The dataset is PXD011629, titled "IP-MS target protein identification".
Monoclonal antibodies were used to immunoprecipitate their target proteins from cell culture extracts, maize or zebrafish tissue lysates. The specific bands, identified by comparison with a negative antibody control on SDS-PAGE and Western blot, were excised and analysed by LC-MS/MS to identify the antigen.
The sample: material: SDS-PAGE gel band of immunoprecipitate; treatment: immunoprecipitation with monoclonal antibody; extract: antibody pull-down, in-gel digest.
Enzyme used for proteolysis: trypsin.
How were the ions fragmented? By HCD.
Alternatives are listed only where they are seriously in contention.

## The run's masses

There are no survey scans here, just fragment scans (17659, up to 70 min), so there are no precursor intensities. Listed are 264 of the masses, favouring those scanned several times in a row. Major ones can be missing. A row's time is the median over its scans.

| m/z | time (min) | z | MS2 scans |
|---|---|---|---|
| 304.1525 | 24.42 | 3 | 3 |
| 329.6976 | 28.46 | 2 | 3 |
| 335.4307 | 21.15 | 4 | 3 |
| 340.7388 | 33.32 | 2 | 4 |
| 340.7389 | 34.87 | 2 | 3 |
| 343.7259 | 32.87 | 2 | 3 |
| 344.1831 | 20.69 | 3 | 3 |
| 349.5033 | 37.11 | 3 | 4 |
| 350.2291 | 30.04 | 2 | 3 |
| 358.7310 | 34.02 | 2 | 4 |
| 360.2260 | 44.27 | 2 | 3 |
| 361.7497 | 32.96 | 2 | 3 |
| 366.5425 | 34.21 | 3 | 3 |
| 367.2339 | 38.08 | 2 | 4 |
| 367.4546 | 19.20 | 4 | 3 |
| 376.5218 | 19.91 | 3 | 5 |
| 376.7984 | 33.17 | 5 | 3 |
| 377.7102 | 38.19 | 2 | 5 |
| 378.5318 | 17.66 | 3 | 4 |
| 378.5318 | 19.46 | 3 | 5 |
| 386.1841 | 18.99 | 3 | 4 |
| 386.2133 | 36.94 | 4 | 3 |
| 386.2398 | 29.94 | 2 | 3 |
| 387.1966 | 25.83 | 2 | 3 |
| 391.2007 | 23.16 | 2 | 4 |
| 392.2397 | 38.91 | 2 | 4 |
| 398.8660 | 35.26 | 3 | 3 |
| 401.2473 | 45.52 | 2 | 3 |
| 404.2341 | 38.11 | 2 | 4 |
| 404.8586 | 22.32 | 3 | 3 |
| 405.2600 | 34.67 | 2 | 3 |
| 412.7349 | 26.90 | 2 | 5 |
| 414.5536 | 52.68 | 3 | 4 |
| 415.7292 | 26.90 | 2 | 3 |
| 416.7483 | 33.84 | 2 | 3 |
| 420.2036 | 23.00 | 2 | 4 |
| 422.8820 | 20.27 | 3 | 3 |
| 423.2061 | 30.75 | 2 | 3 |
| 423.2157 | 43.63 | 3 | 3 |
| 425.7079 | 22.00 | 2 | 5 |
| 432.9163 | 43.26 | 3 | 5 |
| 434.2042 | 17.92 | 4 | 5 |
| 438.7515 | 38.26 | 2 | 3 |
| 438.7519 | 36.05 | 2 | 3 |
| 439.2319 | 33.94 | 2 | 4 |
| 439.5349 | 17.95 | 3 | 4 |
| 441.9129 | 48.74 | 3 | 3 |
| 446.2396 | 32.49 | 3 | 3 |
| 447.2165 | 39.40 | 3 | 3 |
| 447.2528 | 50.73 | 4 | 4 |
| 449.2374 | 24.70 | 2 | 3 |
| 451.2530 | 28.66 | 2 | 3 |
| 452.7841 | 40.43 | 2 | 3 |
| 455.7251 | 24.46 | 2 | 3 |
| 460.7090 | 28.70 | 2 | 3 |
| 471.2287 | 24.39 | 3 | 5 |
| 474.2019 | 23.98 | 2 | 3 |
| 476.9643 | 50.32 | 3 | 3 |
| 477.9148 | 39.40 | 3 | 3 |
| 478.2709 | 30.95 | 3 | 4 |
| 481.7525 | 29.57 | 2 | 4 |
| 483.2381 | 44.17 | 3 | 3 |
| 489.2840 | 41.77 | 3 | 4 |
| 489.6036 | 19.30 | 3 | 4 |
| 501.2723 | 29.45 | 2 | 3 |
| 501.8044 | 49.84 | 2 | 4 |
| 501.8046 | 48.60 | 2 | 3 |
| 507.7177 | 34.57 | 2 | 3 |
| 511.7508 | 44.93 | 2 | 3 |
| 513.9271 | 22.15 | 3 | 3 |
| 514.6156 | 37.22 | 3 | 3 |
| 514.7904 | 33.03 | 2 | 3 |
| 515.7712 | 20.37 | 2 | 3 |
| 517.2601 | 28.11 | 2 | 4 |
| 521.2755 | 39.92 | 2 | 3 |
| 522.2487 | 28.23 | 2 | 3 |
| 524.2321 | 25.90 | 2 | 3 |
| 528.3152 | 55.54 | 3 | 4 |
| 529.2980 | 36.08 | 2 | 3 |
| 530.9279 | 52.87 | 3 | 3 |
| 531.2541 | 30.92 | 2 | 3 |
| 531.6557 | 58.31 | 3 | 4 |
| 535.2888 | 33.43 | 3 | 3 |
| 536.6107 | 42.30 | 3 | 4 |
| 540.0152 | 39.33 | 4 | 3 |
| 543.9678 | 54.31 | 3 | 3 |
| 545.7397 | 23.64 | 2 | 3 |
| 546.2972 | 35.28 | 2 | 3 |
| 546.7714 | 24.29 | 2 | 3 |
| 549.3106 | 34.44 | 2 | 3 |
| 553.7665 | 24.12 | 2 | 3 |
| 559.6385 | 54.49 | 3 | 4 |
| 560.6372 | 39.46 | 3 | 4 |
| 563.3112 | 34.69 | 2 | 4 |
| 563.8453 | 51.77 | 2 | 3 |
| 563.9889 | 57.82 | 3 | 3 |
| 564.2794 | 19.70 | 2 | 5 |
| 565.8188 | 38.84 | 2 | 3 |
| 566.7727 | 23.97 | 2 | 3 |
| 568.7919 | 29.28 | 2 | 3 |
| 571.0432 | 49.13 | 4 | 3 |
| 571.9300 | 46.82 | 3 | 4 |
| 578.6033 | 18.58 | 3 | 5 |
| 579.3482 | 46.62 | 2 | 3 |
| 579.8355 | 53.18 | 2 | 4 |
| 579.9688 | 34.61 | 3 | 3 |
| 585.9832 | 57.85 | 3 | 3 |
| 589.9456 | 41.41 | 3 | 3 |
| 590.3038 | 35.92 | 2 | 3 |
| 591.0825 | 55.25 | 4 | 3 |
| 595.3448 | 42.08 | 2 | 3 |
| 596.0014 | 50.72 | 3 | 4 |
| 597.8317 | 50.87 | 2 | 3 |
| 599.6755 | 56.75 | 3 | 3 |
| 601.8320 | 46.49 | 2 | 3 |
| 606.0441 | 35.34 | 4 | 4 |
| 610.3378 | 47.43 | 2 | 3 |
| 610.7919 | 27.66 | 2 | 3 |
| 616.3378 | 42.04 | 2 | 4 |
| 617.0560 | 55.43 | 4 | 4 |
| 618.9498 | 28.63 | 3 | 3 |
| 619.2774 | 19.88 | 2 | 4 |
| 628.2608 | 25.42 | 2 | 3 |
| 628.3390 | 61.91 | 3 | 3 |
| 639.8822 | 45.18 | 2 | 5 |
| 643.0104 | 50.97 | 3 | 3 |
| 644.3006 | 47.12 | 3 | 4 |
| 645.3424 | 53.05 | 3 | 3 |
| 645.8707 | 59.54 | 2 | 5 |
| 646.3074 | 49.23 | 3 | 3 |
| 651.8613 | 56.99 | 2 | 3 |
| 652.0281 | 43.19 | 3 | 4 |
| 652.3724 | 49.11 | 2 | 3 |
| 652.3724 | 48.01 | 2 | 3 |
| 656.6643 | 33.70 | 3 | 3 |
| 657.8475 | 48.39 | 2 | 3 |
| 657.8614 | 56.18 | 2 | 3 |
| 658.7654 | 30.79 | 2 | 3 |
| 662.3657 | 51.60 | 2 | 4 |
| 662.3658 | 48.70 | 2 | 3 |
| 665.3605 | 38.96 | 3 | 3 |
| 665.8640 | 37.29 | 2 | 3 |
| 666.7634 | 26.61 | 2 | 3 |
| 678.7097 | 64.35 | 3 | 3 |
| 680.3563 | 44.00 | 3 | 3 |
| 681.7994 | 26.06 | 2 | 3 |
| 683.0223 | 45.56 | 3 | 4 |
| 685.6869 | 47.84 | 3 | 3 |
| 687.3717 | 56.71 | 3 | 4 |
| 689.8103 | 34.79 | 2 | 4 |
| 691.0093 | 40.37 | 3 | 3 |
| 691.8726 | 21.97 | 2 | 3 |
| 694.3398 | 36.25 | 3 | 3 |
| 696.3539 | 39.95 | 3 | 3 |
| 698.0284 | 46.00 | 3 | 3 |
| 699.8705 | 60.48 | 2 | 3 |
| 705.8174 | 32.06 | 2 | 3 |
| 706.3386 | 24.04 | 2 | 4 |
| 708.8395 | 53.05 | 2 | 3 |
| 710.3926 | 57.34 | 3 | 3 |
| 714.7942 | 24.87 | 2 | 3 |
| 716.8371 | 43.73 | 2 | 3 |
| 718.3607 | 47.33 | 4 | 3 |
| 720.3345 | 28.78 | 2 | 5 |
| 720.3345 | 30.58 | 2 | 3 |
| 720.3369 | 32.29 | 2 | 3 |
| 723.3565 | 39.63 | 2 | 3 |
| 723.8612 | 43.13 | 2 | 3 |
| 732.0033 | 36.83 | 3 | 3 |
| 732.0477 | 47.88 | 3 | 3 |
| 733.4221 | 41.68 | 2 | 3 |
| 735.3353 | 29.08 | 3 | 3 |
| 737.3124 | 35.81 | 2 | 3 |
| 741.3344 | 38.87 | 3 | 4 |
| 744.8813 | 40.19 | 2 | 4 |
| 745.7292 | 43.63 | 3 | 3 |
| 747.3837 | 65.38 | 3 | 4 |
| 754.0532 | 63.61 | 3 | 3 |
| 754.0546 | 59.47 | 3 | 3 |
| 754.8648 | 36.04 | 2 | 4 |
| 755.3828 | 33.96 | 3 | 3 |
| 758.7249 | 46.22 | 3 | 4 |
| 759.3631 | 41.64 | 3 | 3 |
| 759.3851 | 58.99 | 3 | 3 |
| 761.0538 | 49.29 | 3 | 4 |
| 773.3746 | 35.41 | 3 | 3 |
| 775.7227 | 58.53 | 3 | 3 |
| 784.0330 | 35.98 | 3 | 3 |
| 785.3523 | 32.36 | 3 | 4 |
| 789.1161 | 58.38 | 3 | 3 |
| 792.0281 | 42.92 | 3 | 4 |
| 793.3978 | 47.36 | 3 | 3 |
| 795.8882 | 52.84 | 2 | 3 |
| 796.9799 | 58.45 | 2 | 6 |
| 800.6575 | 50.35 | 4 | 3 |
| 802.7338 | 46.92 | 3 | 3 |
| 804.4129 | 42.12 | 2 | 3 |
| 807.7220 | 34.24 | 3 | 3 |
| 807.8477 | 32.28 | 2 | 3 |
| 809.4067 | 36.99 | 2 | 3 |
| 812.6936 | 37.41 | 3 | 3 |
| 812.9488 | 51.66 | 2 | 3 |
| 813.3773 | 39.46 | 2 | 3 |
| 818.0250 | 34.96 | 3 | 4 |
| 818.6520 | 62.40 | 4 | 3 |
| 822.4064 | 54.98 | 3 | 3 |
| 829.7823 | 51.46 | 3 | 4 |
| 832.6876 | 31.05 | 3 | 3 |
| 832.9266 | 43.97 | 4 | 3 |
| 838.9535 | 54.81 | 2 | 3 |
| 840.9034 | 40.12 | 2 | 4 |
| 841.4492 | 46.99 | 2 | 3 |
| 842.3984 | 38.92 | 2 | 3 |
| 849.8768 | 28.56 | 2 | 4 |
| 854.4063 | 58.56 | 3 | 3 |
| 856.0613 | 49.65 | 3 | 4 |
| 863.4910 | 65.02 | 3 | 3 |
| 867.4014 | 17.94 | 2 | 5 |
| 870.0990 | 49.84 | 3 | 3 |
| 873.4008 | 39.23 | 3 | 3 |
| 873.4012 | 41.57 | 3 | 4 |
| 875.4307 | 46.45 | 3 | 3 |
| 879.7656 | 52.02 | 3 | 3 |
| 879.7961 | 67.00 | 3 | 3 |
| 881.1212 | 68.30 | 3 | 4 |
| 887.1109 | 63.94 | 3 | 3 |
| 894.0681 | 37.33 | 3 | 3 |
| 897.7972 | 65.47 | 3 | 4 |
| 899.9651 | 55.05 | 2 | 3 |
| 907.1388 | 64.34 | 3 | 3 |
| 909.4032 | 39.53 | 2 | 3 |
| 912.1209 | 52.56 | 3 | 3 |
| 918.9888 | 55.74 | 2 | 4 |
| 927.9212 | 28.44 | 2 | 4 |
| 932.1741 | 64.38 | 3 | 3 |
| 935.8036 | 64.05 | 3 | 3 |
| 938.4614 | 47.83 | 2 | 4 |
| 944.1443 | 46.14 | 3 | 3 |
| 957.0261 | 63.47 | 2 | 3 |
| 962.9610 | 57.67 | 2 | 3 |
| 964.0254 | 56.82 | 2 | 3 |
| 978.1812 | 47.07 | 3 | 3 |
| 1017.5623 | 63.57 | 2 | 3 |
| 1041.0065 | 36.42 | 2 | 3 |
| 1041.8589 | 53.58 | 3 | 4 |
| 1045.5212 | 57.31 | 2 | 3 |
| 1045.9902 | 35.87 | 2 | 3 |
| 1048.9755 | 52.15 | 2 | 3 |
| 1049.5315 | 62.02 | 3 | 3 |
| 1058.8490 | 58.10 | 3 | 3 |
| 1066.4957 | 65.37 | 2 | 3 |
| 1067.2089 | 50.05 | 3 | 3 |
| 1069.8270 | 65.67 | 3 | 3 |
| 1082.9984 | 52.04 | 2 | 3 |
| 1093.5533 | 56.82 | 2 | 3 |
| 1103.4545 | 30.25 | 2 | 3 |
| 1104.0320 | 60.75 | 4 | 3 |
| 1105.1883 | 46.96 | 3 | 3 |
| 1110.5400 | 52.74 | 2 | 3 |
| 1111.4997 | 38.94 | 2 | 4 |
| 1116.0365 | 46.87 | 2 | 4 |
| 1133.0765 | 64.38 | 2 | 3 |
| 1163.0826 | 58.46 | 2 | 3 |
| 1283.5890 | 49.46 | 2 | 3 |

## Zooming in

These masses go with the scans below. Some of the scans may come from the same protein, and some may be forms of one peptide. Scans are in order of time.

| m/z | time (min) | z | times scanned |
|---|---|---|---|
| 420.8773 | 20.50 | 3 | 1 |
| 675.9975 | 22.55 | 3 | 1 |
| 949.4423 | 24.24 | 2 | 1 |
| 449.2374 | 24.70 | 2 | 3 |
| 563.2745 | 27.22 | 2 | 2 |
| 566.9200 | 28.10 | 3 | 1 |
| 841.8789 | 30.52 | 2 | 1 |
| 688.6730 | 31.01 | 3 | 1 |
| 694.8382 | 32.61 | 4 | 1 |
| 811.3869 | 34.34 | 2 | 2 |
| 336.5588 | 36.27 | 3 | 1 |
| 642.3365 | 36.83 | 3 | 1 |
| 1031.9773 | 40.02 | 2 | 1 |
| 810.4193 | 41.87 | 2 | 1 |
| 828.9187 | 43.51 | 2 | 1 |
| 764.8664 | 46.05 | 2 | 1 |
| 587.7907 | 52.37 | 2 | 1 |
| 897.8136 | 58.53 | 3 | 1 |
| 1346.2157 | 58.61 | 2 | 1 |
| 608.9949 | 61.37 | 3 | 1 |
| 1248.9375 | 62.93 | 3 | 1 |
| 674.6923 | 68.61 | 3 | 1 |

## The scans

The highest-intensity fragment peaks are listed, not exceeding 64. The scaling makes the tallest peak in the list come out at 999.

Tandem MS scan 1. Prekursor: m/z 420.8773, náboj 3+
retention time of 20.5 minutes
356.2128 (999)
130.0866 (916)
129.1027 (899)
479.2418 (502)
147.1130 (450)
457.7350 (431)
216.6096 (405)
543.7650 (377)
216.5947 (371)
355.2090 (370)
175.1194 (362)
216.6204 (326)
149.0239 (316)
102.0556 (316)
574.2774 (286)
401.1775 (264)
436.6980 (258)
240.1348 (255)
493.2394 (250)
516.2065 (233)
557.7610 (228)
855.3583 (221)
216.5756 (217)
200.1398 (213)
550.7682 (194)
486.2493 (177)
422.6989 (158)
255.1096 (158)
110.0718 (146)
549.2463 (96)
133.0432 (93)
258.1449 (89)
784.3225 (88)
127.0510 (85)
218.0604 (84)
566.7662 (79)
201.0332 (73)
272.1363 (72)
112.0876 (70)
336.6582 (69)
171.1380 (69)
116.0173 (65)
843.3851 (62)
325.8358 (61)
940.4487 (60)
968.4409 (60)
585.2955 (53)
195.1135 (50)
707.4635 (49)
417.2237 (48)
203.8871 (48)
First choice: DREDREALEK
P(correct): 99%
Explained peaks: y1 (147.11) | b2 (272.14) | b3 (401.18) | b4 (516.21) | b5(2+) (336.66) | b7(2+) (436.70) | b8(2+) (493.24) | b9(2+) (557.76) | y1-18 (129.10) | y1-17 (130.09) | y2-18 (258.14) | y8-18(2+) (486.25) | b2-17 (255.11) | b6-17 (784.32) | b7-17 (855.36) | b8-17 (968.44) | b9-17(2+) (549.25) | imm E (102.06) | imm R-17 (112.09)

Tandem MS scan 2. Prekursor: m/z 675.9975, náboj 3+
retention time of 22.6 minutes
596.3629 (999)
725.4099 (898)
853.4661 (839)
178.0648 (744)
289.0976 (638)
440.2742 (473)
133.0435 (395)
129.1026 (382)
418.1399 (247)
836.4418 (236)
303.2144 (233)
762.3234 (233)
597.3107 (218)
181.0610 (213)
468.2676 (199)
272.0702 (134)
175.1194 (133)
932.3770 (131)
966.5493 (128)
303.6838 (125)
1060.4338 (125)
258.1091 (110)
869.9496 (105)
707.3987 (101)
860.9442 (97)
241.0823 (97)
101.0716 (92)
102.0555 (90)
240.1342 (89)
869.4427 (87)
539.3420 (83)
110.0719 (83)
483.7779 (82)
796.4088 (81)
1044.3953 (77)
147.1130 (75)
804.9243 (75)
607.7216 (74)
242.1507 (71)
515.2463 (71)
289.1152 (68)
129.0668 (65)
First choice: C[Carbamidomethyl]QEQKEEQLQEGVHRK
P(correct): 99%
Explained peaks: y1 (147.11) | y2 (303.21) | y3 (440.27) | y4 (539.34) | y5 (596.36) | y6 (725.41) | y7 (853.47) | y8 (966.55) | y8(2+) (483.78) | y13(2+) (804.92) | y14(2+) (869.44) | b2 (289.10) | b3 (418.14) | b7 (932.38) | b8 (1060.43) | y1-18 (129.10) | y6-18 (707.40) | y7-17 (836.44) | y13-17(2+) (796.41) | b2-17 (272.07) | a1 (133.04) | internal QL (242.15) | internal QE (258.11) | internal EQKE (515.25) | imm Q (101.07) | imm E (102.06) | imm H (110.07) | y14(2+) isotope (869.95)

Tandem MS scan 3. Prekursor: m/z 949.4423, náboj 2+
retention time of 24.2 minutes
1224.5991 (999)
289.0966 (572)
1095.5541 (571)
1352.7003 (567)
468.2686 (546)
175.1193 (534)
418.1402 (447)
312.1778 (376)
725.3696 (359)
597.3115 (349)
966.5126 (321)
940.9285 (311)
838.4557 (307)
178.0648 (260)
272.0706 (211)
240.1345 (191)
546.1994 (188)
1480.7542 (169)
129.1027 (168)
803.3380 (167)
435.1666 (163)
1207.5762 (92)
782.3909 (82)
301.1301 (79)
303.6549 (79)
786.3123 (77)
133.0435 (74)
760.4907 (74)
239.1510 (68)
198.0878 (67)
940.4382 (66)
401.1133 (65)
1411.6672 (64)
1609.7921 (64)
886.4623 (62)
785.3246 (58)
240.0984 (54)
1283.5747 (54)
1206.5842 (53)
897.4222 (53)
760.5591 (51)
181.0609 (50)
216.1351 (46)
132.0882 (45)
Compared with scan 2, the neutral mass is about 128.10 Da lighter. Recurring here: scan 2's b2 and b3. Shifted by that mass: scan 2's y2 to 175.12 (y1 here), y3 to 312.18 (y2 here), y5 to 468.27 (y4 here), y6 to 597.31 (y5 here), y7 to 725.37 (y6 here).
First choice: C[Carbamidomethyl]QEQKEEQLQEGVHR
P(correct): 99%
Explained peaks: y1 (175.12) | y2 (312.18) | y4 (468.27) | y5 (597.31) | y6 (725.37) | y7 (838.46) | y8 (966.51) | y9 (1095.55) | y10 (1224.60) | y11 (1352.70) | y12 (1480.75) | y13 (1609.79) | b2 (289.10) | b3 (418.14) | b4 (546.20) | b6 (803.34) | y10-18 (1206.58) | y10-17 (1207.58) | b2-17 (272.07) | b3-17 (401.11) | b6-18 (785.32) | b6-17 (786.31) | b10-18 (1283.57) | a1 (133.04) | precursor-18(2+) (940.44) | precursor-17(2+) (940.93)

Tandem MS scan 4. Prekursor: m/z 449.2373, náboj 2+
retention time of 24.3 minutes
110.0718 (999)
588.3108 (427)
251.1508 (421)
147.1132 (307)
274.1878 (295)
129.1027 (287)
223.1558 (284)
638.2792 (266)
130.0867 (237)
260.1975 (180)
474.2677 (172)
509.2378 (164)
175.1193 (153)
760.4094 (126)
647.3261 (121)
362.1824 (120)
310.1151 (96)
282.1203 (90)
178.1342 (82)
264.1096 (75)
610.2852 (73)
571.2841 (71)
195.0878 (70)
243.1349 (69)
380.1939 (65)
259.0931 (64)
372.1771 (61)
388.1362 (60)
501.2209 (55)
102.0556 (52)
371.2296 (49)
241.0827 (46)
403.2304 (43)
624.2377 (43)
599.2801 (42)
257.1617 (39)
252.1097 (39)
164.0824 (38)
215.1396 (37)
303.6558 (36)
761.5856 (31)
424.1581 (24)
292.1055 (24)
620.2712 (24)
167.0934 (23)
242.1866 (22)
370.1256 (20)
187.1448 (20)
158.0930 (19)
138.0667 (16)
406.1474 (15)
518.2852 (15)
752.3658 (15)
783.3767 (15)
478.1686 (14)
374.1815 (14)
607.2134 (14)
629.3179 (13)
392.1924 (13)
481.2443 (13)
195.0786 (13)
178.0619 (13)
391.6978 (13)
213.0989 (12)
First choice: HLEEELK
P(correct): 99%
Explained peaks: y1 (147.11) | y2 (260.20) | y4 (518.29) | y5 (647.33) | y6 (760.41) | b2 (251.15) | b3 (380.19) | b4 (509.24) | b5 (638.28) | y1-18 (129.10) | y1-17 (130.09) | y2-18 (242.19) | y3-18 (371.23) | y5-18 (629.32) | b3-18 (362.18) | b5-18 (620.27) | a2 (223.16) | a4 (481.24) | a5 (610.29) | internal LE-28 (215.14) | internal EE-18 (241.08) | internal LE (243.13) | internal EE (259.09) | internal EEE-18 (370.13) | internal LEE (372.18) | internal EEE (388.14) | internal LEEE (501.22) | imm E (102.06) | imm H (110.07)

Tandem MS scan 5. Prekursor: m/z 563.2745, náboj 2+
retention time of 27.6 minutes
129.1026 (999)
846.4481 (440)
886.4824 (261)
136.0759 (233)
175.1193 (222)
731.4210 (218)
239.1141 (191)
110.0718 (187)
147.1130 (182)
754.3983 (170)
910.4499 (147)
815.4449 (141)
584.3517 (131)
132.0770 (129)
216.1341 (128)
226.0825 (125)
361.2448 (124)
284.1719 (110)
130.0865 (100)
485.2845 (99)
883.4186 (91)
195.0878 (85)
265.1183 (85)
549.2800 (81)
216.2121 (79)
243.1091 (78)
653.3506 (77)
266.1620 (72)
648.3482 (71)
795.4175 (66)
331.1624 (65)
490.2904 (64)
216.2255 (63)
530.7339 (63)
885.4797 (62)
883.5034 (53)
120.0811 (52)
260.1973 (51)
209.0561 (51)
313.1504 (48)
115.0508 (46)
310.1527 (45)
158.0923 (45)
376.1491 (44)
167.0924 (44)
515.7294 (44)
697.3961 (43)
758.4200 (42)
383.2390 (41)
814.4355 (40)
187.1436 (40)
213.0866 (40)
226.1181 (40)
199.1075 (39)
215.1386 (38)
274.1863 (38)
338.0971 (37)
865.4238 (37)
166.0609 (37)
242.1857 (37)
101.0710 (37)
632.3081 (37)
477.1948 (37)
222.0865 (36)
First choice: NQETYETLK
P(correct): 99%
Explained peaks: y1 (147.11) | y2 (260.20) | y3 (361.24) | y4 (490.29) | y5 (653.35) | y6 (754.40) | b2 (243.11) | y1-18 (129.10) | y1-17 (130.09) | y2-18 (242.19) | y7-18 (865.42) | b2-17 (226.08) | imm Q (101.07) | imm Y (136.08)

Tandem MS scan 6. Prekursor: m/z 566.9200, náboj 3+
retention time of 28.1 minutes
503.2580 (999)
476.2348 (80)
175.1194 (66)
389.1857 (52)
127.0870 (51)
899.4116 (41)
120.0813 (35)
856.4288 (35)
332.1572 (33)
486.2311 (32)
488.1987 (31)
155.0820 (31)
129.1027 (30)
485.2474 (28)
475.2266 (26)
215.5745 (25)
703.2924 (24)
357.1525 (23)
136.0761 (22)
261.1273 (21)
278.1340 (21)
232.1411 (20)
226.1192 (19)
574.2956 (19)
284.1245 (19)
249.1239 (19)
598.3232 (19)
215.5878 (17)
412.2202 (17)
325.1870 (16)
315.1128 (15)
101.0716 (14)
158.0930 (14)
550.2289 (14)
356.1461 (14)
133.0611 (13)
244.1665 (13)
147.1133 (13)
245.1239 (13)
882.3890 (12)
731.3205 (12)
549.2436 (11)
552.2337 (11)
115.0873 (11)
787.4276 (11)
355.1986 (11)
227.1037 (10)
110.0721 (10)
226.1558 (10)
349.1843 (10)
First choice: M[Oxidation]LQPC[Carbamidomethyl]GPPADKPEEN
P(correct): 90%
Explained peaks: y1 (133.06) | y4 (488.20) | y6 (731.32) | y8 (899.41) | b2 (261.13) | b3 (389.19) | b6 (703.29) | y8-17 (882.39) | b3-64 (325.19) | imm Q (101.07)

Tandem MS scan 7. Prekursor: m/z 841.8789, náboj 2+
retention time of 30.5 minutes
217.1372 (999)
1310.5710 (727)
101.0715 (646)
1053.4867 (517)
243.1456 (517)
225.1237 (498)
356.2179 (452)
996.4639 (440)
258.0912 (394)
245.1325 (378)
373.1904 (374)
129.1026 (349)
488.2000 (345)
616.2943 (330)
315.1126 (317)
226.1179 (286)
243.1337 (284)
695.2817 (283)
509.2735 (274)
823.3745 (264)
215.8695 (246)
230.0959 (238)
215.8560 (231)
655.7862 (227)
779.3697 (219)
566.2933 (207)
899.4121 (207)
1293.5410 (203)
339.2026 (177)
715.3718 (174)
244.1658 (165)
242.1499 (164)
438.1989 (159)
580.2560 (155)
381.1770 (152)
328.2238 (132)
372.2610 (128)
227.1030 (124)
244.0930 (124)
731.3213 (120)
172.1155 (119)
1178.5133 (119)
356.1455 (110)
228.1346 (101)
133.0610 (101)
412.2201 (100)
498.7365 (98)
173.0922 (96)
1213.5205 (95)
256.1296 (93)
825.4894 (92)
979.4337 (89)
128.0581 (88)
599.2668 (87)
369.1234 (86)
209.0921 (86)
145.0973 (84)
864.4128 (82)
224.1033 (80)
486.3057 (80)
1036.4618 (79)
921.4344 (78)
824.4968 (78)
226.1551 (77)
Against scan 6, this peptide measures about 15.99 Da lighter. The peaks in common include scan 6's y1, y4, y6 and y8. Moved by the same mass: scan 6's b2 to 245.13, b3 to 373.19.
First choice: MLQPC[Carbamidomethyl]GPPADKPEEN
P(correct): 99%
Explained peaks: y1 (133.06) | y4 (488.20) | y5 (616.29) | y6 (731.32) | y8 (899.41) | y9 (996.46) | y9(2+) (498.74) | y10 (1053.49) | y11 (1213.52) | y12 (1310.57) | y12(2+) (655.79) | b2 (245.13) | b3 (373.19) | y2-18 (244.09) | y5-17 (599.27) | y9-17 (979.43) | y10-17 (1036.46) | y12-17 (1293.54) | a2 (217.14) | internal PC[Carbamidomethyl]G (315.11) | internal LQP (339.20) | internal PEE (356.15) | internal PPAD (381.18) | internal PADK (412.22) | internal PPADK (509.27) | internal PC[Carbamidomethyl]GPPA (580.26) | imm Q (101.07)

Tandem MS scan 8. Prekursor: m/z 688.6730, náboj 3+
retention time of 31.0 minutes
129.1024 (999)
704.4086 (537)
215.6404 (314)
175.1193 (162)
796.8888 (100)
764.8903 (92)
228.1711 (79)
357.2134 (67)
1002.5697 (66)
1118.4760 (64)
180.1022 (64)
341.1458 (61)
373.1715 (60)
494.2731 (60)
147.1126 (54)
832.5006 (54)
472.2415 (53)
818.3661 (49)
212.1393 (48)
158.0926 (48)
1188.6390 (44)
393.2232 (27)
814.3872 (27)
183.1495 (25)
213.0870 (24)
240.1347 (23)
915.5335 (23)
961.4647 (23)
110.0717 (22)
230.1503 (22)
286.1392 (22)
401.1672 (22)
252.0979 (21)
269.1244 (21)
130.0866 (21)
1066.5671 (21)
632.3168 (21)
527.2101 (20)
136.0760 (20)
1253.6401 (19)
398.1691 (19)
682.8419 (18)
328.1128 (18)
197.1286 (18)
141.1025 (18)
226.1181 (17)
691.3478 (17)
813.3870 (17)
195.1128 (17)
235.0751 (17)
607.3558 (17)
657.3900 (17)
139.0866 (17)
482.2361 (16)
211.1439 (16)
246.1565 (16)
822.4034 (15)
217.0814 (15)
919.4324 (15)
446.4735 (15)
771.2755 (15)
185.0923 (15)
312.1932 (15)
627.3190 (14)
First choice: VKEDPDQGESM[Oxidation]KPLTFAR
P(correct): 99%
Explained peaks: y1 (175.12) | y2 (246.16) | y3 (393.22) | y4 (494.27) | y5 (607.36) | y6 (704.41) | y7 (832.50) | y9 (1066.57) | y14(2+) (796.89) | b2 (228.17) | b3 (357.21) | b4 (472.24) | y1-17 (158.09) | y9-64 (1002.57) | y11-64 (1188.64) | y14-64(2+) (764.89) | b2-17 (211.14) | internal PLT (312.19) | internal DPD (328.11) | internal PDQ (341.15) | internal KED (373.17) | internal PDQG (398.17) | internal PDQGE (527.21)

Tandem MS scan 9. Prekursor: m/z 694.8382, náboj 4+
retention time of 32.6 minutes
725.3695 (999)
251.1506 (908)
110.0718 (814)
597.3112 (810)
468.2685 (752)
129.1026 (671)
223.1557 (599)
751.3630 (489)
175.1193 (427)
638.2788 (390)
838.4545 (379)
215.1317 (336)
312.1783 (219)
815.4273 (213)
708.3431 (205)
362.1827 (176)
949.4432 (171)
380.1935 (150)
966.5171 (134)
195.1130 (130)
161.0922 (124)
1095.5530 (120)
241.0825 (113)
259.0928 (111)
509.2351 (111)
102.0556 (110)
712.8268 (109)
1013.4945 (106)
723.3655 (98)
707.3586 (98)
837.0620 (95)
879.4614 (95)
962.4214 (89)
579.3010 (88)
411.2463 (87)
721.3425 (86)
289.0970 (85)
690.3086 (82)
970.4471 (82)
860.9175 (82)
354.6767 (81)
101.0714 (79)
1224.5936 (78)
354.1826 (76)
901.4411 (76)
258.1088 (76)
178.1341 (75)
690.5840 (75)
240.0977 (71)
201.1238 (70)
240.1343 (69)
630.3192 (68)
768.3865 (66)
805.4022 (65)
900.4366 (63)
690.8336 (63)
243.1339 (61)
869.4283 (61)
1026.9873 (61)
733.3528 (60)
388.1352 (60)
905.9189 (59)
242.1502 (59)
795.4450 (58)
Against scan 3, this peptide measures about 878.45 Da heavier. Recurring here: scan 3's y2, y4, y5, y6, y7, y8, y9 and y10.
First choice: HLEEELKC[Carbamidomethyl]QEQKEEQLQEGVHR
P(correct): 99%
Explained peaks: y1 (175.12) | y2 (312.18) | y3 (411.25) | y4 (468.27) | y5 (597.31) | y6 (725.37) | y7 (838.45) | y8 (966.52) | y9 (1095.55) | y10 (1224.59) | y13(2+) (805.40) | y14(2+) (869.43) | y15(2+) (949.44) | y16(2+) (1013.49) | b2 (251.15) | b3 (380.19) | b4 (509.24) | b5 (638.28) | b6 (751.36) | b7 (879.46) | b11(2+) (712.83) | b14(2+) (905.92) | y5-18 (579.30) | y6-18 (707.36) | y6-17 (708.34) | y6-18(2+) (354.18) | y6-17(2+) (354.68) | y14-17(2+) (860.92) | b3-18 (362.18) | b6-18 (733.35) | a2 (223.16) | a6 (723.37) | precursor-17(4+) (690.58) | internal QE-18 (240.10) | internal EE-18 (241.08) | internal QL (242.15) | internal LE (243.13) | internal QE (258.11) | internal EE (259.09) | internal C[Carbamidomethyl]Q (289.10) | internal EEE (388.14) | imm Q (101.07) | imm E (102.06) | imm H (110.07) | precursor-17(4+) isotope (690.83)

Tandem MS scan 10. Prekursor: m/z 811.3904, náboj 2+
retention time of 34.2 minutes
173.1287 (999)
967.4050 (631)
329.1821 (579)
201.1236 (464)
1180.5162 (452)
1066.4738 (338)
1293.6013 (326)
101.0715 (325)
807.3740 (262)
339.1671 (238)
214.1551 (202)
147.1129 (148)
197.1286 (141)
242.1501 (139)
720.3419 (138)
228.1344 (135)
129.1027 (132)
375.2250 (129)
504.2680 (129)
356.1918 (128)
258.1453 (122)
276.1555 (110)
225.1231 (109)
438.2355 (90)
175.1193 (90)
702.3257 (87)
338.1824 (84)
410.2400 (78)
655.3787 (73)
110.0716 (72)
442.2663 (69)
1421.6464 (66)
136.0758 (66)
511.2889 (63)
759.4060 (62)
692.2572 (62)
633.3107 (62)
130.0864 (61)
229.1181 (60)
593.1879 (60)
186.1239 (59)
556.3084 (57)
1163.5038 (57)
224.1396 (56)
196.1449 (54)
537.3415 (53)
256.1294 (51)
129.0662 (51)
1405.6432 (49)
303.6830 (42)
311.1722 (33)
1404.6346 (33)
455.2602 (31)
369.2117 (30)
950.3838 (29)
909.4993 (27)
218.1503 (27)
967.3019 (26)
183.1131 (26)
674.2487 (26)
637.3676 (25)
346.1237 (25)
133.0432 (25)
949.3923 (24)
First choice: TVQLNVC[Carbamidomethyl]SSEEVEK
P(correct): 99%
Explained peaks: y1 (147.11) | y2 (276.16) | y3 (375.23) | y4 (504.27) | y5 (633.31) | y6 (720.34) | y7 (807.37) | y8 (967.41) | y9 (1066.47) | y10 (1180.52) | y11 (1293.60) | b2 (201.12) | b3 (329.18) | b4 (442.27) | b5 (556.31) | b6 (655.38) | y1-18 (129.10) | y1-17 (130.09) | y2-18 (258.15) | y6-18 (702.33) | y8-18 (949.39) | y8-17 (950.38) | y12-17 (1404.63) | b2-18 (183.11) | b3-18 (311.17) | b6-18 (637.37) | a2 (173.13) | internal QL-28 (214.16) | internal VQ (228.13) | internal EV (229.12) | internal QL (242.15) | internal SEE (346.12) | internal QLN (356.19) | internal VQLN (455.26) | imm Q (101.07) | imm C(cam) (133.04) | y12-17 isotope (1405.64)

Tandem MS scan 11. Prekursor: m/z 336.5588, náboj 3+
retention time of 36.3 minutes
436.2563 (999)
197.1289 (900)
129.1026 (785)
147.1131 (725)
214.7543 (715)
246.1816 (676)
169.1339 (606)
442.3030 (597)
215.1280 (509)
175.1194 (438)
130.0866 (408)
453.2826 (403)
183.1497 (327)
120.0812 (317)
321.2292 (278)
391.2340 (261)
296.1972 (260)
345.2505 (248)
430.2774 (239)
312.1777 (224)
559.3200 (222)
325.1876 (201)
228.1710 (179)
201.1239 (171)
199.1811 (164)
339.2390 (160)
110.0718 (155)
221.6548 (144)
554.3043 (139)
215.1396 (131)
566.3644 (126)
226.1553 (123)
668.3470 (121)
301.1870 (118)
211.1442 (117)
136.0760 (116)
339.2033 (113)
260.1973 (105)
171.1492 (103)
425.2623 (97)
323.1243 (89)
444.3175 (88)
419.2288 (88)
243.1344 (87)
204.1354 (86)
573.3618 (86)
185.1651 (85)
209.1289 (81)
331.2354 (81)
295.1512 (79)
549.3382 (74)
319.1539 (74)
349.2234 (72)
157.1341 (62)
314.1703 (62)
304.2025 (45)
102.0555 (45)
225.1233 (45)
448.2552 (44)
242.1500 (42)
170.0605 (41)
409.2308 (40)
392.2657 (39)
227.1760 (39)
First choice: KPINLPVVK
P(correct): 99%
Explained peaks: y1 (147.11) | y2 (246.18) | y3 (345.25) | y4 (442.30) | y4(2+) (221.65) | b2 (226.16) | b3 (339.24) | b4 (453.28) | b5 (566.36) | y1-18 (129.10) | y1-17 (130.09) | y2-18 (228.17) | b2-17 (209.13) | b3-18 (321.23) | b4-17 (436.26) | b5-17 (549.34) | internal PVV (296.20) | internal PIN (325.19)

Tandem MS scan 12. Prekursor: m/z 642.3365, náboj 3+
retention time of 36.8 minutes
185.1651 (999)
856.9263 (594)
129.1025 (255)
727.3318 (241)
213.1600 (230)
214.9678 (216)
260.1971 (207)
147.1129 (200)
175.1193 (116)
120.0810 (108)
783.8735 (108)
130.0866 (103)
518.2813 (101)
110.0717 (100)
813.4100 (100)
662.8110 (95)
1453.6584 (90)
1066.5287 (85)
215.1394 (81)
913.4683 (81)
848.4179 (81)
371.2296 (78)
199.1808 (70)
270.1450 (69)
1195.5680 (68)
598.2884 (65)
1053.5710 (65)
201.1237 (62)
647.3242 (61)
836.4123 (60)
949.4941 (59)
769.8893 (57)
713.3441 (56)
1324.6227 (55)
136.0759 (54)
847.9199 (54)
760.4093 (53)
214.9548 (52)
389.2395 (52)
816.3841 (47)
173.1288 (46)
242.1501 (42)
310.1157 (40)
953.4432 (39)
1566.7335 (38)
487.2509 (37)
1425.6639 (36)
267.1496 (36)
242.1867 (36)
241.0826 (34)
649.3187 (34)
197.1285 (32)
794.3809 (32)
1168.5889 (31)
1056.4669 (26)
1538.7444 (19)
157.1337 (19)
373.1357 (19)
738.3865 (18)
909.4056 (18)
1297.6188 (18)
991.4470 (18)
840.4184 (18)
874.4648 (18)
Relative to scan 4, the neutral mass is about 1027.53 Da heavier. Shared peaks include scan 4's y1, y2, y4, y5 and y6.
First choice: VISSLQEDRHLEEELK
P(correct): 99%
Explained peaks: y1 (147.11) | y2 (260.20) | y3 (389.24) | y4 (518.28) | y5 (647.32) | y6 (760.41) | y8 (1053.57) | y9 (1168.59) | y10(2+) (649.32) | y12(2+) (769.89) | y13(2+) (813.41) | y14(2+) (856.93) | y15(2+) (913.47) | b2 (213.16) | y1-18 (129.10) | y1-17 (130.09) | y2-18 (242.19) | y3-18 (371.23) | y14-18(2+) (847.92) | y14-17(2+) (848.42) | a2 (185.17) | internal IS-28 (173.13) | internal IS (201.12) | internal LQ (242.15) | internal QED (373.14) | imm H (110.07)

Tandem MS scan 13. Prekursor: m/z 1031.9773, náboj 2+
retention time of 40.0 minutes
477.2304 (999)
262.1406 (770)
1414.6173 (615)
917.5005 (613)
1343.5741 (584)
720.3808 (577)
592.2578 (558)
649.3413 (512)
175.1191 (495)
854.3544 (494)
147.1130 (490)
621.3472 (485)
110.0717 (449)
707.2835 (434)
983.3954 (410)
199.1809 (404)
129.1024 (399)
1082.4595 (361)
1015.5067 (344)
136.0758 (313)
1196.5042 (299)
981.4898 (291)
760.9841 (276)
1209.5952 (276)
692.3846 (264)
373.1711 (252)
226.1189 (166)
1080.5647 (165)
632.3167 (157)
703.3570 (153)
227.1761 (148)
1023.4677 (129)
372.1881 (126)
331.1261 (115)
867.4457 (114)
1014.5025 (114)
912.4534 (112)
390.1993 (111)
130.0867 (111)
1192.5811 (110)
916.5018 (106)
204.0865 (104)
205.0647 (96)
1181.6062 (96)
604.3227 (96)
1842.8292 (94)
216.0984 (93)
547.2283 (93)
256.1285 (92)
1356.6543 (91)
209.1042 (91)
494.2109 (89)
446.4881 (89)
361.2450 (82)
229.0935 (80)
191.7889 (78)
First choice: ILNNGHAFNVEFDDSQDK
P(correct): 99%
Explained peaks: y1 (147.11) | y2 (262.14) | y3 (390.20) | y4 (477.23) | y5 (592.26) | y6 (707.28) | y7 (854.35) | y8 (983.40) | y9 (1082.46) | y10 (1196.50) | y11 (1343.57) | y12 (1414.62) | b2 (227.18) | b6 (649.34) | b7 (720.38) | b8 (867.45) | b9 (981.49) | b10 (1080.56) | b11 (1209.60) | b12 (1356.65) | y1-18 (129.10) | y1-17 (130.09) | y3-18 (372.19) | y3-17 (373.17) | b6-17 (632.32) | b7-17 (703.36) | b11-17 (1192.58) | a2 (199.18) | a6 (621.35) | a7 (692.38) | a11 (1181.61) | precursor-17(2+) (1023.47) | internal HA (209.10) | internal SQ (216.10) | internal NN (229.09) | internal DSQ (331.13) | imm H (110.07)

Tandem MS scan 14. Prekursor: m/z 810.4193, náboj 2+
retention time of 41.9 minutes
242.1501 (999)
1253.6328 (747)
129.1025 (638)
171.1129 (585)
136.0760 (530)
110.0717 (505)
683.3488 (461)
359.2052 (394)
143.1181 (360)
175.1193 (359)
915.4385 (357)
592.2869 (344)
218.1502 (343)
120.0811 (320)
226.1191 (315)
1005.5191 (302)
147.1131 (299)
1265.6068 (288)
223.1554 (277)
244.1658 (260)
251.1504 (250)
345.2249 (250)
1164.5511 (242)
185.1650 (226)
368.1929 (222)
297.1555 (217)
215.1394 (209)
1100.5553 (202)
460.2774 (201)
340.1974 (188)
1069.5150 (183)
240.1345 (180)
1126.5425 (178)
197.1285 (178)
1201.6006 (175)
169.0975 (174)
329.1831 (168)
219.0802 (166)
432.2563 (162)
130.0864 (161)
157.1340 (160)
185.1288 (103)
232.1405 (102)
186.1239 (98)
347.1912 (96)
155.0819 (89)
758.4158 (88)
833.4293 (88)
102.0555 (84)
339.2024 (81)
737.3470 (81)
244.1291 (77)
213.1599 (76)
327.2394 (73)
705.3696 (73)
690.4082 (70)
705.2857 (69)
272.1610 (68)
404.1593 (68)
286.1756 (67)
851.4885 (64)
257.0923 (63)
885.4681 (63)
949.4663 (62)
First choice: GLALTSQM[Oxidation]QDVLEAK
P(correct): 99%
Explained peaks: y1 (147.11) | y2 (218.15) | y3 (347.19) | y4 (460.28) | y8 (949.47) | y10 (1164.55) | y11 (1265.61) | b2 (171.11) | b3 (242.15) | y1-18 (129.10) | y1-17 (130.09) | y3-18 (329.18) | y8-64 (885.47) | y10-64 (1100.56) | y11-64 (1201.60) | a2 (143.12) | internal ALT (286.18) | internal QM[Oxidation]Q (404.16) | imm E (102.06)
Apparently also in the isolation window: VLGENYTLEDEEDSQIC[Carbamidomethyl]TVGR (3+), giving y1 (175.12) | b2 (213.16) | y2 (232.14) | y4 (432.26) | y5 (592.29) | y6 (705.37) | y7 (833.43)

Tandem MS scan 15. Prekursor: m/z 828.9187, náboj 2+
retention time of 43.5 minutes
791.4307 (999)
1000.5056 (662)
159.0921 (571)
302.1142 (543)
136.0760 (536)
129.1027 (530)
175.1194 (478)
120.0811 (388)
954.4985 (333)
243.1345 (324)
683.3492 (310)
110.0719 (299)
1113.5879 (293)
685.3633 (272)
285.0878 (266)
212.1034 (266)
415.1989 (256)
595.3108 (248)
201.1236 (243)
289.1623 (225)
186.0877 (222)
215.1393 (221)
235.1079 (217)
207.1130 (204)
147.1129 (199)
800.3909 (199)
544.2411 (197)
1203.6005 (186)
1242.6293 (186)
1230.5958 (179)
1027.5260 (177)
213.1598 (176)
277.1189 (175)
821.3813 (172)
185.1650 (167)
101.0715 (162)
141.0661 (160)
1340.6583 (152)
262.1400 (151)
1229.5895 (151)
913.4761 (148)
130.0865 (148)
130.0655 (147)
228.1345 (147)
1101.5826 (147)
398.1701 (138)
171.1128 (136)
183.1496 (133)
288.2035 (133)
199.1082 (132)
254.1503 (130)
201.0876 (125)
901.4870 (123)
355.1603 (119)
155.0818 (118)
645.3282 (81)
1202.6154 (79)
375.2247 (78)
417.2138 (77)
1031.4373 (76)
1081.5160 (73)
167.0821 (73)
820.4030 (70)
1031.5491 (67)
First choice: WDLEISLDSGHEKK
P(correct): 99%
Explained peaks: y1 (147.11) | y6 (685.36) | y7 (800.39) | y8 (913.48) | y9 (1000.51) | y10 (1113.59) | y11 (1242.63) | b2 (302.11) | b3 (415.20) | b4 (544.24) | y1-18 (129.10) | y1-17 (130.09) | precursor-17(2+) (820.40) | imm H (110.07) | imm W (159.09)

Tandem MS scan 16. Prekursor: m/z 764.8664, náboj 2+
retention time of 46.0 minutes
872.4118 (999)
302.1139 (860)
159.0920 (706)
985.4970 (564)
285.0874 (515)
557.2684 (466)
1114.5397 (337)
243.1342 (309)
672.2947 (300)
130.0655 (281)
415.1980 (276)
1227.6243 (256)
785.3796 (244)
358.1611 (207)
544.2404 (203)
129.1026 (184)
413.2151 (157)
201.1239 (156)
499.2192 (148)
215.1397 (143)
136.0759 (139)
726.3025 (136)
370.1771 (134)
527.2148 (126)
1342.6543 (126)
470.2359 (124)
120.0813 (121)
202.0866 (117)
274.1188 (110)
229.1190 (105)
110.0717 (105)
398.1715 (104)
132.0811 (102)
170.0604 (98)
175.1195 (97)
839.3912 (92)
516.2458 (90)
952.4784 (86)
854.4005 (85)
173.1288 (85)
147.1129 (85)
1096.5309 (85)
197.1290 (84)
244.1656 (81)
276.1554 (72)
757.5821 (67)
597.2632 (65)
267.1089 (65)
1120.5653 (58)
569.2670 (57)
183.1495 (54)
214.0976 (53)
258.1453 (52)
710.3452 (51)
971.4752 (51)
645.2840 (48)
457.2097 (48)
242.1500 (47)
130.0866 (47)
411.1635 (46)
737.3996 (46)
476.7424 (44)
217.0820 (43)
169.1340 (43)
Against scan 15, this peptide measures about 128.10 Da lighter. The peaks in common include scan 15's b2, b3, b4 and y1. Shifted by that mass: that scan's y6 to 557.27 (y5 here), y7 to 672.29 (y6 here), y8 to 785.38 (y7 here), y9 to 872.41 (y8 here), y10 to 985.50 (y9 here).
First choice: WDLEISLDSGHEK
P(correct): 99%
Explained peaks: y1 (147.11) | y2 (276.16) | y3 (413.22) | y4 (470.24) | y5 (557.27) | y6 (672.29) | y7 (785.38) | y8 (872.41) | y9 (985.50) | y10 (1114.54) | y11 (1227.62) | y12 (1342.65) | b2 (302.11) | b3 (415.20) | b4 (544.24) | y1-18 (129.10) | y1-17 (130.09) | y2-18 (258.15) | y8-18 (854.40) | y10-18 (1096.53) | a2 (274.12) | a4 (516.25) | internal IS-28 (173.13) | internal IS (201.12) | internal LE-28 (215.14) | internal DL (229.12) | internal LE (243.13) | internal HE (267.11) | internal DLE (358.16) | internal SGHE (411.16) | imm H (110.07) | imm W (159.09)

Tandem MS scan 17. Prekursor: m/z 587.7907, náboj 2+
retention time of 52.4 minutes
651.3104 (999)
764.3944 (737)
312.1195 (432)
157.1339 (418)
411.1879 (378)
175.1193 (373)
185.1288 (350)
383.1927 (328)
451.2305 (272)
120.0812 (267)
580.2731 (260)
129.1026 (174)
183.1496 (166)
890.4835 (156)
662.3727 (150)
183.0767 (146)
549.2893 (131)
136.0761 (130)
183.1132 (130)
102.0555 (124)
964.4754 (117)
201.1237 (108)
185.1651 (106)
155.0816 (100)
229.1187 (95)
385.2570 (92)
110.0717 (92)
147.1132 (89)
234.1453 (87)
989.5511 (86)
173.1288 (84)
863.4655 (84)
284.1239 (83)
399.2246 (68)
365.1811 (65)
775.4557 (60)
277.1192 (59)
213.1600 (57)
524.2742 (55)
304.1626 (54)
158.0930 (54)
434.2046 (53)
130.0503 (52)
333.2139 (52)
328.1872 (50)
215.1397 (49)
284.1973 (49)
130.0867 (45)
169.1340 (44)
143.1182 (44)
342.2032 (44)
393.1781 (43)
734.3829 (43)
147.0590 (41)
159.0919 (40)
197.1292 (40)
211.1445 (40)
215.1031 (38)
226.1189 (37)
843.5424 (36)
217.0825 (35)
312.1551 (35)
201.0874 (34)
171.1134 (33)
First choice: [Gln->pyro-Glu]-QAEVLAEFER
P(correct): 99%
Explained peaks: y1 (175.12) | y2 (304.16) | y3 (451.23) | y4 (580.27) | y5 (651.31) | y6 (764.39) | y7 (863.47) | b2 (183.08) | b3 (312.12) | b4 (411.19) | b5 (524.27) | y1-17 (158.09) | y3-17 (434.20) | b4-18 (393.18) | a2 (155.08) | a3 (284.12) | a4 (383.19) | internal LA-28 (157.13) | internal LA (185.13) | internal VL-28 (185.17) | internal AE (201.09) | internal EV-28 (201.12) | internal VL (213.16) | internal EV (229.12) | internal EF (277.12) | internal VLA (284.20) | internal EVL (342.20) | imm E (102.06) | imm F (120.08)

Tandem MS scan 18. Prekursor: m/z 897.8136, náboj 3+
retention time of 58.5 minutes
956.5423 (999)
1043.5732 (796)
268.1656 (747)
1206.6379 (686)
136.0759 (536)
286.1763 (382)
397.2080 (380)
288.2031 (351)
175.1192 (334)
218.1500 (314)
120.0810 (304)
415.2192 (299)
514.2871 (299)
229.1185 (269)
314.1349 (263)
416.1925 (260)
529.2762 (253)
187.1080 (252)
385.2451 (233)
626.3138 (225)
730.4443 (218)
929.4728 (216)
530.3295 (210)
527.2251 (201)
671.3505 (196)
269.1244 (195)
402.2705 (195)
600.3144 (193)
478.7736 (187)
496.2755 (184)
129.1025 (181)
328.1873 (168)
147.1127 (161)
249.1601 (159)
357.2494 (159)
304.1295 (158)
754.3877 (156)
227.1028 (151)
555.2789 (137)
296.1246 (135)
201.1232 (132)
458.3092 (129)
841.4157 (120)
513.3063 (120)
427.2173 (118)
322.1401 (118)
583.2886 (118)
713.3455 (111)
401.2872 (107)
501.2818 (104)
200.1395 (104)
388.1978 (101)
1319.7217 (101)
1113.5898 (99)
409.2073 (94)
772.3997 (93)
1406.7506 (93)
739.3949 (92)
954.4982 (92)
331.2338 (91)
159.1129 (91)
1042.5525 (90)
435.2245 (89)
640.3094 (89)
First choice: VSVVEPGNFIAATSLYSPESIQAIAK
P(correct): 99%
Explained peaks: y1 (147.11) | y2 (218.15) | y3 (331.23) | y4 (402.27) | y5 (530.33) | y7 (730.44) | y9 (956.54) | y9(2+) (478.77) | y10 (1043.57) | y11 (1206.64) | y12 (1319.72) | y13 (1406.75) | b2 (187.11) | b3 (286.18) | b4 (385.25) | b5 (514.29) | b9 (929.47) | b10 (1042.55) | b11 (1113.59) | y1-18 (129.10) | y2-18 (200.14) | y2-17 (201.12) | y5-17 (513.31) | b3-18 (268.17) | b5-18 (496.28) | a2 (159.11) | a4 (357.25) | internal EP (227.10) | internal VE (229.12) | internal PGN (269.12) | internal SPE-18 (296.12) | internal SPE (314.13) | internal VVE (328.19) | internal SVVE (415.22) | internal PGNF (416.19) | internal PESI (427.22) | internal PGNFI (529.28) | internal PESIQ (555.28) | internal PGNFIA (600.31) | internal PESIQA (626.31) | imm F (120.08) | imm Y (136.08)

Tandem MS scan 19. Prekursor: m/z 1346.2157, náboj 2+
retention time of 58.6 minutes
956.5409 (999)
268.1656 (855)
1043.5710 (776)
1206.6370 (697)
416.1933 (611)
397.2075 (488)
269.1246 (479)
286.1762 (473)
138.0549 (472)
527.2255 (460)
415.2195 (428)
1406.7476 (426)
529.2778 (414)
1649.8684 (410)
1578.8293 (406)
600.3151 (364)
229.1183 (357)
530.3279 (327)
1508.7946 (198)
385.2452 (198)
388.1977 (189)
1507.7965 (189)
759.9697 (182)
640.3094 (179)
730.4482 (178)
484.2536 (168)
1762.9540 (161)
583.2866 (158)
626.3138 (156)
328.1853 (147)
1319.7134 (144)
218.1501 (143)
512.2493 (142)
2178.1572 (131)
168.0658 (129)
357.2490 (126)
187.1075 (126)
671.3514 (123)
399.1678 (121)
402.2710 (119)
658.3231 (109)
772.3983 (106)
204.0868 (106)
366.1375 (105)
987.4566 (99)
The same neutral mass as scan 18, at another charge and at about the same time. Shared peaks include scan 18's y4, y5, y7, y9, y10, y11, y12 and y13.
First choice: VSVVEPGNFIAATSLYSPESIQAIAK
P(correct): 99%
Explained peaks: y2 (218.15) | y4 (402.27) | y5 (530.33) | y7 (730.45) | y9 (956.54) | y10 (1043.57) | y11 (1206.64) | y12 (1319.71) | y13 (1406.75) | y14 (1507.80) | y15 (1578.83) | y16 (1649.87) | y17 (1762.95) | y21 (2178.16) | b2 (187.11) | b3 (286.18) | b4 (385.25) | b3-18 (268.17) | a4 (357.25) | internal VE (229.12) | internal PGN (269.12) | internal VVE (328.19) | internal SVVE (415.22) | internal PGNF (416.19) | internal PGNFI (529.28) | internal PGNFIA (600.32) | internal PESIQA (626.31) | y14 isotope (1508.79)

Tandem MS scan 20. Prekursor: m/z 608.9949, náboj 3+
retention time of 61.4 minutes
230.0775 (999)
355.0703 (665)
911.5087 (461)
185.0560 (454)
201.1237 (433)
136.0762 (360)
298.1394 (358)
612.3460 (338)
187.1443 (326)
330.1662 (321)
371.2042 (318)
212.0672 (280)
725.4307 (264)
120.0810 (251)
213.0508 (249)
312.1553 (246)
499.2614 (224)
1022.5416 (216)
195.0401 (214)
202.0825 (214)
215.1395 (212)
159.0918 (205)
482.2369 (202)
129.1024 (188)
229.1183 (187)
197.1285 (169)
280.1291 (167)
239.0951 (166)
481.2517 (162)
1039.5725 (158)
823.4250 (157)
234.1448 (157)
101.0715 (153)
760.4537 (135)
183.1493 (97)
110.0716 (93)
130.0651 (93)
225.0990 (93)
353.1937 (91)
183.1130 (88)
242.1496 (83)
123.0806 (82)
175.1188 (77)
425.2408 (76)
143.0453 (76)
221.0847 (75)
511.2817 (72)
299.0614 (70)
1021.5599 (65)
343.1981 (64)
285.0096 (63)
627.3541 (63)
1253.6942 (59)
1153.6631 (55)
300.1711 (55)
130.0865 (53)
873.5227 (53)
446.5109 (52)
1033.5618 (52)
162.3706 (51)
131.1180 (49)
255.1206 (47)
First choice: DNIDITLQWLIQHSK isolated at M+1
P(correct): 90%
Explained peaks: y2 (234.14) | y3 (371.20) | y4 (499.26) | y5 (612.35) | y6 (725.43) | y7 (911.51) | y8 (1039.57) | y10 (1253.69) | y10(2+) (627.35) | b2 (230.08) | y1-18 (129.10) | y1-17 (130.09) | y3-18 (353.19) | y4-18 (481.25) | y4-17 (482.24) | y8-18 (1021.56) | y8-17 (1022.54) | y8-18(2+) (511.28) | b2-18 (212.07) | b2-17 (213.05) | a2 (202.08) | internal IT-28 (187.14) | internal IT-18 (197.13) | internal ID-28 (201.12) | internal IT (215.14) | internal HS (225.10) | internal ID (229.12) | internal LQ (242.15) | internal WL (300.17) | internal DIT-18 (312.16) | internal DIT (330.17) | internal TLQ (343.20) | imm Q (101.07) | imm H (110.07) | imm W (159.09)

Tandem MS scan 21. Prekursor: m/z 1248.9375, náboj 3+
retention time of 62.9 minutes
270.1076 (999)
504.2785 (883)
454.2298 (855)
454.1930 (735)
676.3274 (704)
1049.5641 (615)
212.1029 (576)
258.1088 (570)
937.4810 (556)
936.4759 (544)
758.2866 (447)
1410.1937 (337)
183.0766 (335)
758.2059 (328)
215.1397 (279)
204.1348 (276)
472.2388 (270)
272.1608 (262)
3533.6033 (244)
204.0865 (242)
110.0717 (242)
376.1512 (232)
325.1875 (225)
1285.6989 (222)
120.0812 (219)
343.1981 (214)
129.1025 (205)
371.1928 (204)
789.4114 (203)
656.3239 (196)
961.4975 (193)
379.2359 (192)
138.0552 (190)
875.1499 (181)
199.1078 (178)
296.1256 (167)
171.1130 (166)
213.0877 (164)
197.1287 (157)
First choice: EAGLTPSPGDPM[Oxidation]AGGGPQANPDYLFHVIFLGDSNVGK isolated at M+3
P(correct): 70%
Also possible: EAGLTPSP[Oxidation]GDPMAGGGPQANPDYLFHVIFLGDSNVGK isolated at M+3 (15%); none of these (15%)
Explained peaks for the first candidate: y2 (204.13) | y5 (504.28) | y7 (676.33) | y8 (789.41) | y9 (936.48) | y10 (1049.56) | y12 (1285.70) | b3 (258.11) | b4 (371.19) | b5 (472.24) | b7 (656.32) | y1-18 (129.10) | b2-18 (183.08) | b5-18 (454.23) | a4 (343.20) | internal GL (171.11) | internal LT-18 (197.13) | internal TP (199.11) | internal NP (212.10) | internal DP (213.09) | internal LT (215.14) | internal PGD (270.11) | internal GLT (272.16) | internal PDY (376.15) | internal PSPGD (454.19) | imm H (110.07) | imm F (120.08) | y9 isotope (937.48)

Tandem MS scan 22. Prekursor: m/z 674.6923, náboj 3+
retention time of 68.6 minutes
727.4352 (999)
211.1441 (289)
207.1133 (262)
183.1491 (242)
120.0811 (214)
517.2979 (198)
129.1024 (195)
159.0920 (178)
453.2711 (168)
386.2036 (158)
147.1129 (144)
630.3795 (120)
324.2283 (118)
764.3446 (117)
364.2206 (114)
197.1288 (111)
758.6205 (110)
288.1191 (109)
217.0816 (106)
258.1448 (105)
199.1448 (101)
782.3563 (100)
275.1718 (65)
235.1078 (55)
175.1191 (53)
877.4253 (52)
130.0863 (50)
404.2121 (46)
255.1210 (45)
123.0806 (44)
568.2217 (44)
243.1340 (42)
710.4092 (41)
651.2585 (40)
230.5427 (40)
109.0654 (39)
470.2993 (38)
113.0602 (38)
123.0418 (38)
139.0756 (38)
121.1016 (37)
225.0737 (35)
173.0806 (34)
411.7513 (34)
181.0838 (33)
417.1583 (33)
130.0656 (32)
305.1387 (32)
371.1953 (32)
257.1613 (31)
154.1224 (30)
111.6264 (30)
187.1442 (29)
First choice: SFWM[Oxidation]TLLTDALPLLEQK
P(correct): 99%
Explained peaks: y1 (147.11) | y2 (275.17) | y3 (404.21) | y4 (517.30) | y5 (630.38) | y6 (727.44) | y6(2+) (364.22) | b2 (235.11) | b4 (568.22) | b6 (782.36) | y1-18 (129.10) | y1-17 (130.09) | y2-18 (257.16) | y2-17 (258.14) | y3-18 (386.20) | y6-17 (710.41) | b5-18 (651.26) | b6-18 (764.34) | b7-18 (877.43) | a2 (207.11) | internal LP-28 (183.15) | internal LP (211.14) | internal TD (217.08) | internal LE (243.13) | internal TDA (288.12) | internal LPL (324.23) | internal LEQ (371.20) | internal PLLE (453.27) | imm F (120.08) | imm W (159.09)

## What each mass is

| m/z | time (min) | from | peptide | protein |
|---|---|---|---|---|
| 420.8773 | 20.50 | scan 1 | DREDREALEK | MFAP1 |
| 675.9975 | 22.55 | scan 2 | C[Carbamidomethyl]QEQKEEQLQEGVHRK | FCGR1A (or a close relative) |
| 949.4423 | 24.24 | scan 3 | C[Carbamidomethyl]QEQKEEQLQEGVHR | FCGR1A (or a close relative) |
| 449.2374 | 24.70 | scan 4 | HLEEELK | FCGR1A (or a close relative) |
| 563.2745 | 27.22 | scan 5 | NQETYETLK | FCER1G |
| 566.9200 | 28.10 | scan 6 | M[Oxidation]LQPC[Carbamidomethyl]GPPADKPEEN | SF3B5 |
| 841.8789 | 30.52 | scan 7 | MLQPC[Carbamidomethyl]GPPADKPEEN | SF3B5 |
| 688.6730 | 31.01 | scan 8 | VKEDPDQGESM[Oxidation]KPLTFAR | GLT8D1 |
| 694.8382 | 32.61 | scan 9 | HLEEELKC[Carbamidomethyl]QEQKEEQLQEGVHR | FCGR1A (or a close relative) |
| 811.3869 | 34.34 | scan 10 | TVQLNVC[Carbamidomethyl]SSEEVEK | BDH1 |
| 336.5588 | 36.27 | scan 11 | KPINLPVVK | SNRNP35 |
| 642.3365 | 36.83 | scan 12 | VISSLQEDRHLEEELK | FCGR1A (or a close relative) |
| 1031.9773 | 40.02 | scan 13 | ILNNGHAFNVEFDDSQDK | CA2 |
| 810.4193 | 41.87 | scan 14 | GLALTSQM[Oxidation]QDVLEAK | RAB44 |
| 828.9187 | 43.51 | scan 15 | WDLEISLDSGHEKK | FCGR1A |
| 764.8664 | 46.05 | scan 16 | WDLEISLDSGHEK | FCGR1A |
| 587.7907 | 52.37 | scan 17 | [Gln->pyro-Glu]-QAEVLAEFER | PRPF4 |
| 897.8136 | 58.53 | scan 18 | VSVVEPGNFIAATSLYSPESIQAIAK | BDH1 |
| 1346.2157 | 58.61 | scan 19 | VSVVEPGNFIAATSLYSPESIQAIAK | BDH1 |
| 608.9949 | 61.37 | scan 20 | DNIDITLQWLIQHSK isolated at M+1 | ARL8B (or a close relative) |
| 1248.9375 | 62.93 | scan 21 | EAGLTPSPGDPM[Oxidation]AGGGPQANPDYLFHVIFLGDSNVGK isolated at M+3 (site uncertain) | RAB44 |
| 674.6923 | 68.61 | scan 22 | SFWM[Oxidation]TLLTDALPLLEQK | NUP85 |

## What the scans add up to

- Scans 2, 3, 4, 9, 12, 15 and 16: 7 peptides of High affinity immunoglobulin gamma Fc receptor I (FCGR1A, P12314, Homo sapiens). These scans cover residues 323-368 of its 374 residues. 5 of the peptides could also come from a close relative.
- Scans 10, 18 and 19: 2 peptides of D-beta-hydroxybutyrate dehydrogenase, mitochondrial (BDH1, Q02338, Homo sapiens). These scans cover residues 109-122 and 233-258 of its 343 residues.
- Scans 14 and 21: 2 peptides of Ras-related protein Rab-44 (RAB44, Q7Z6P3, Homo sapiens). These scans cover residues 249-263 and 810-846 of its 1021 residues.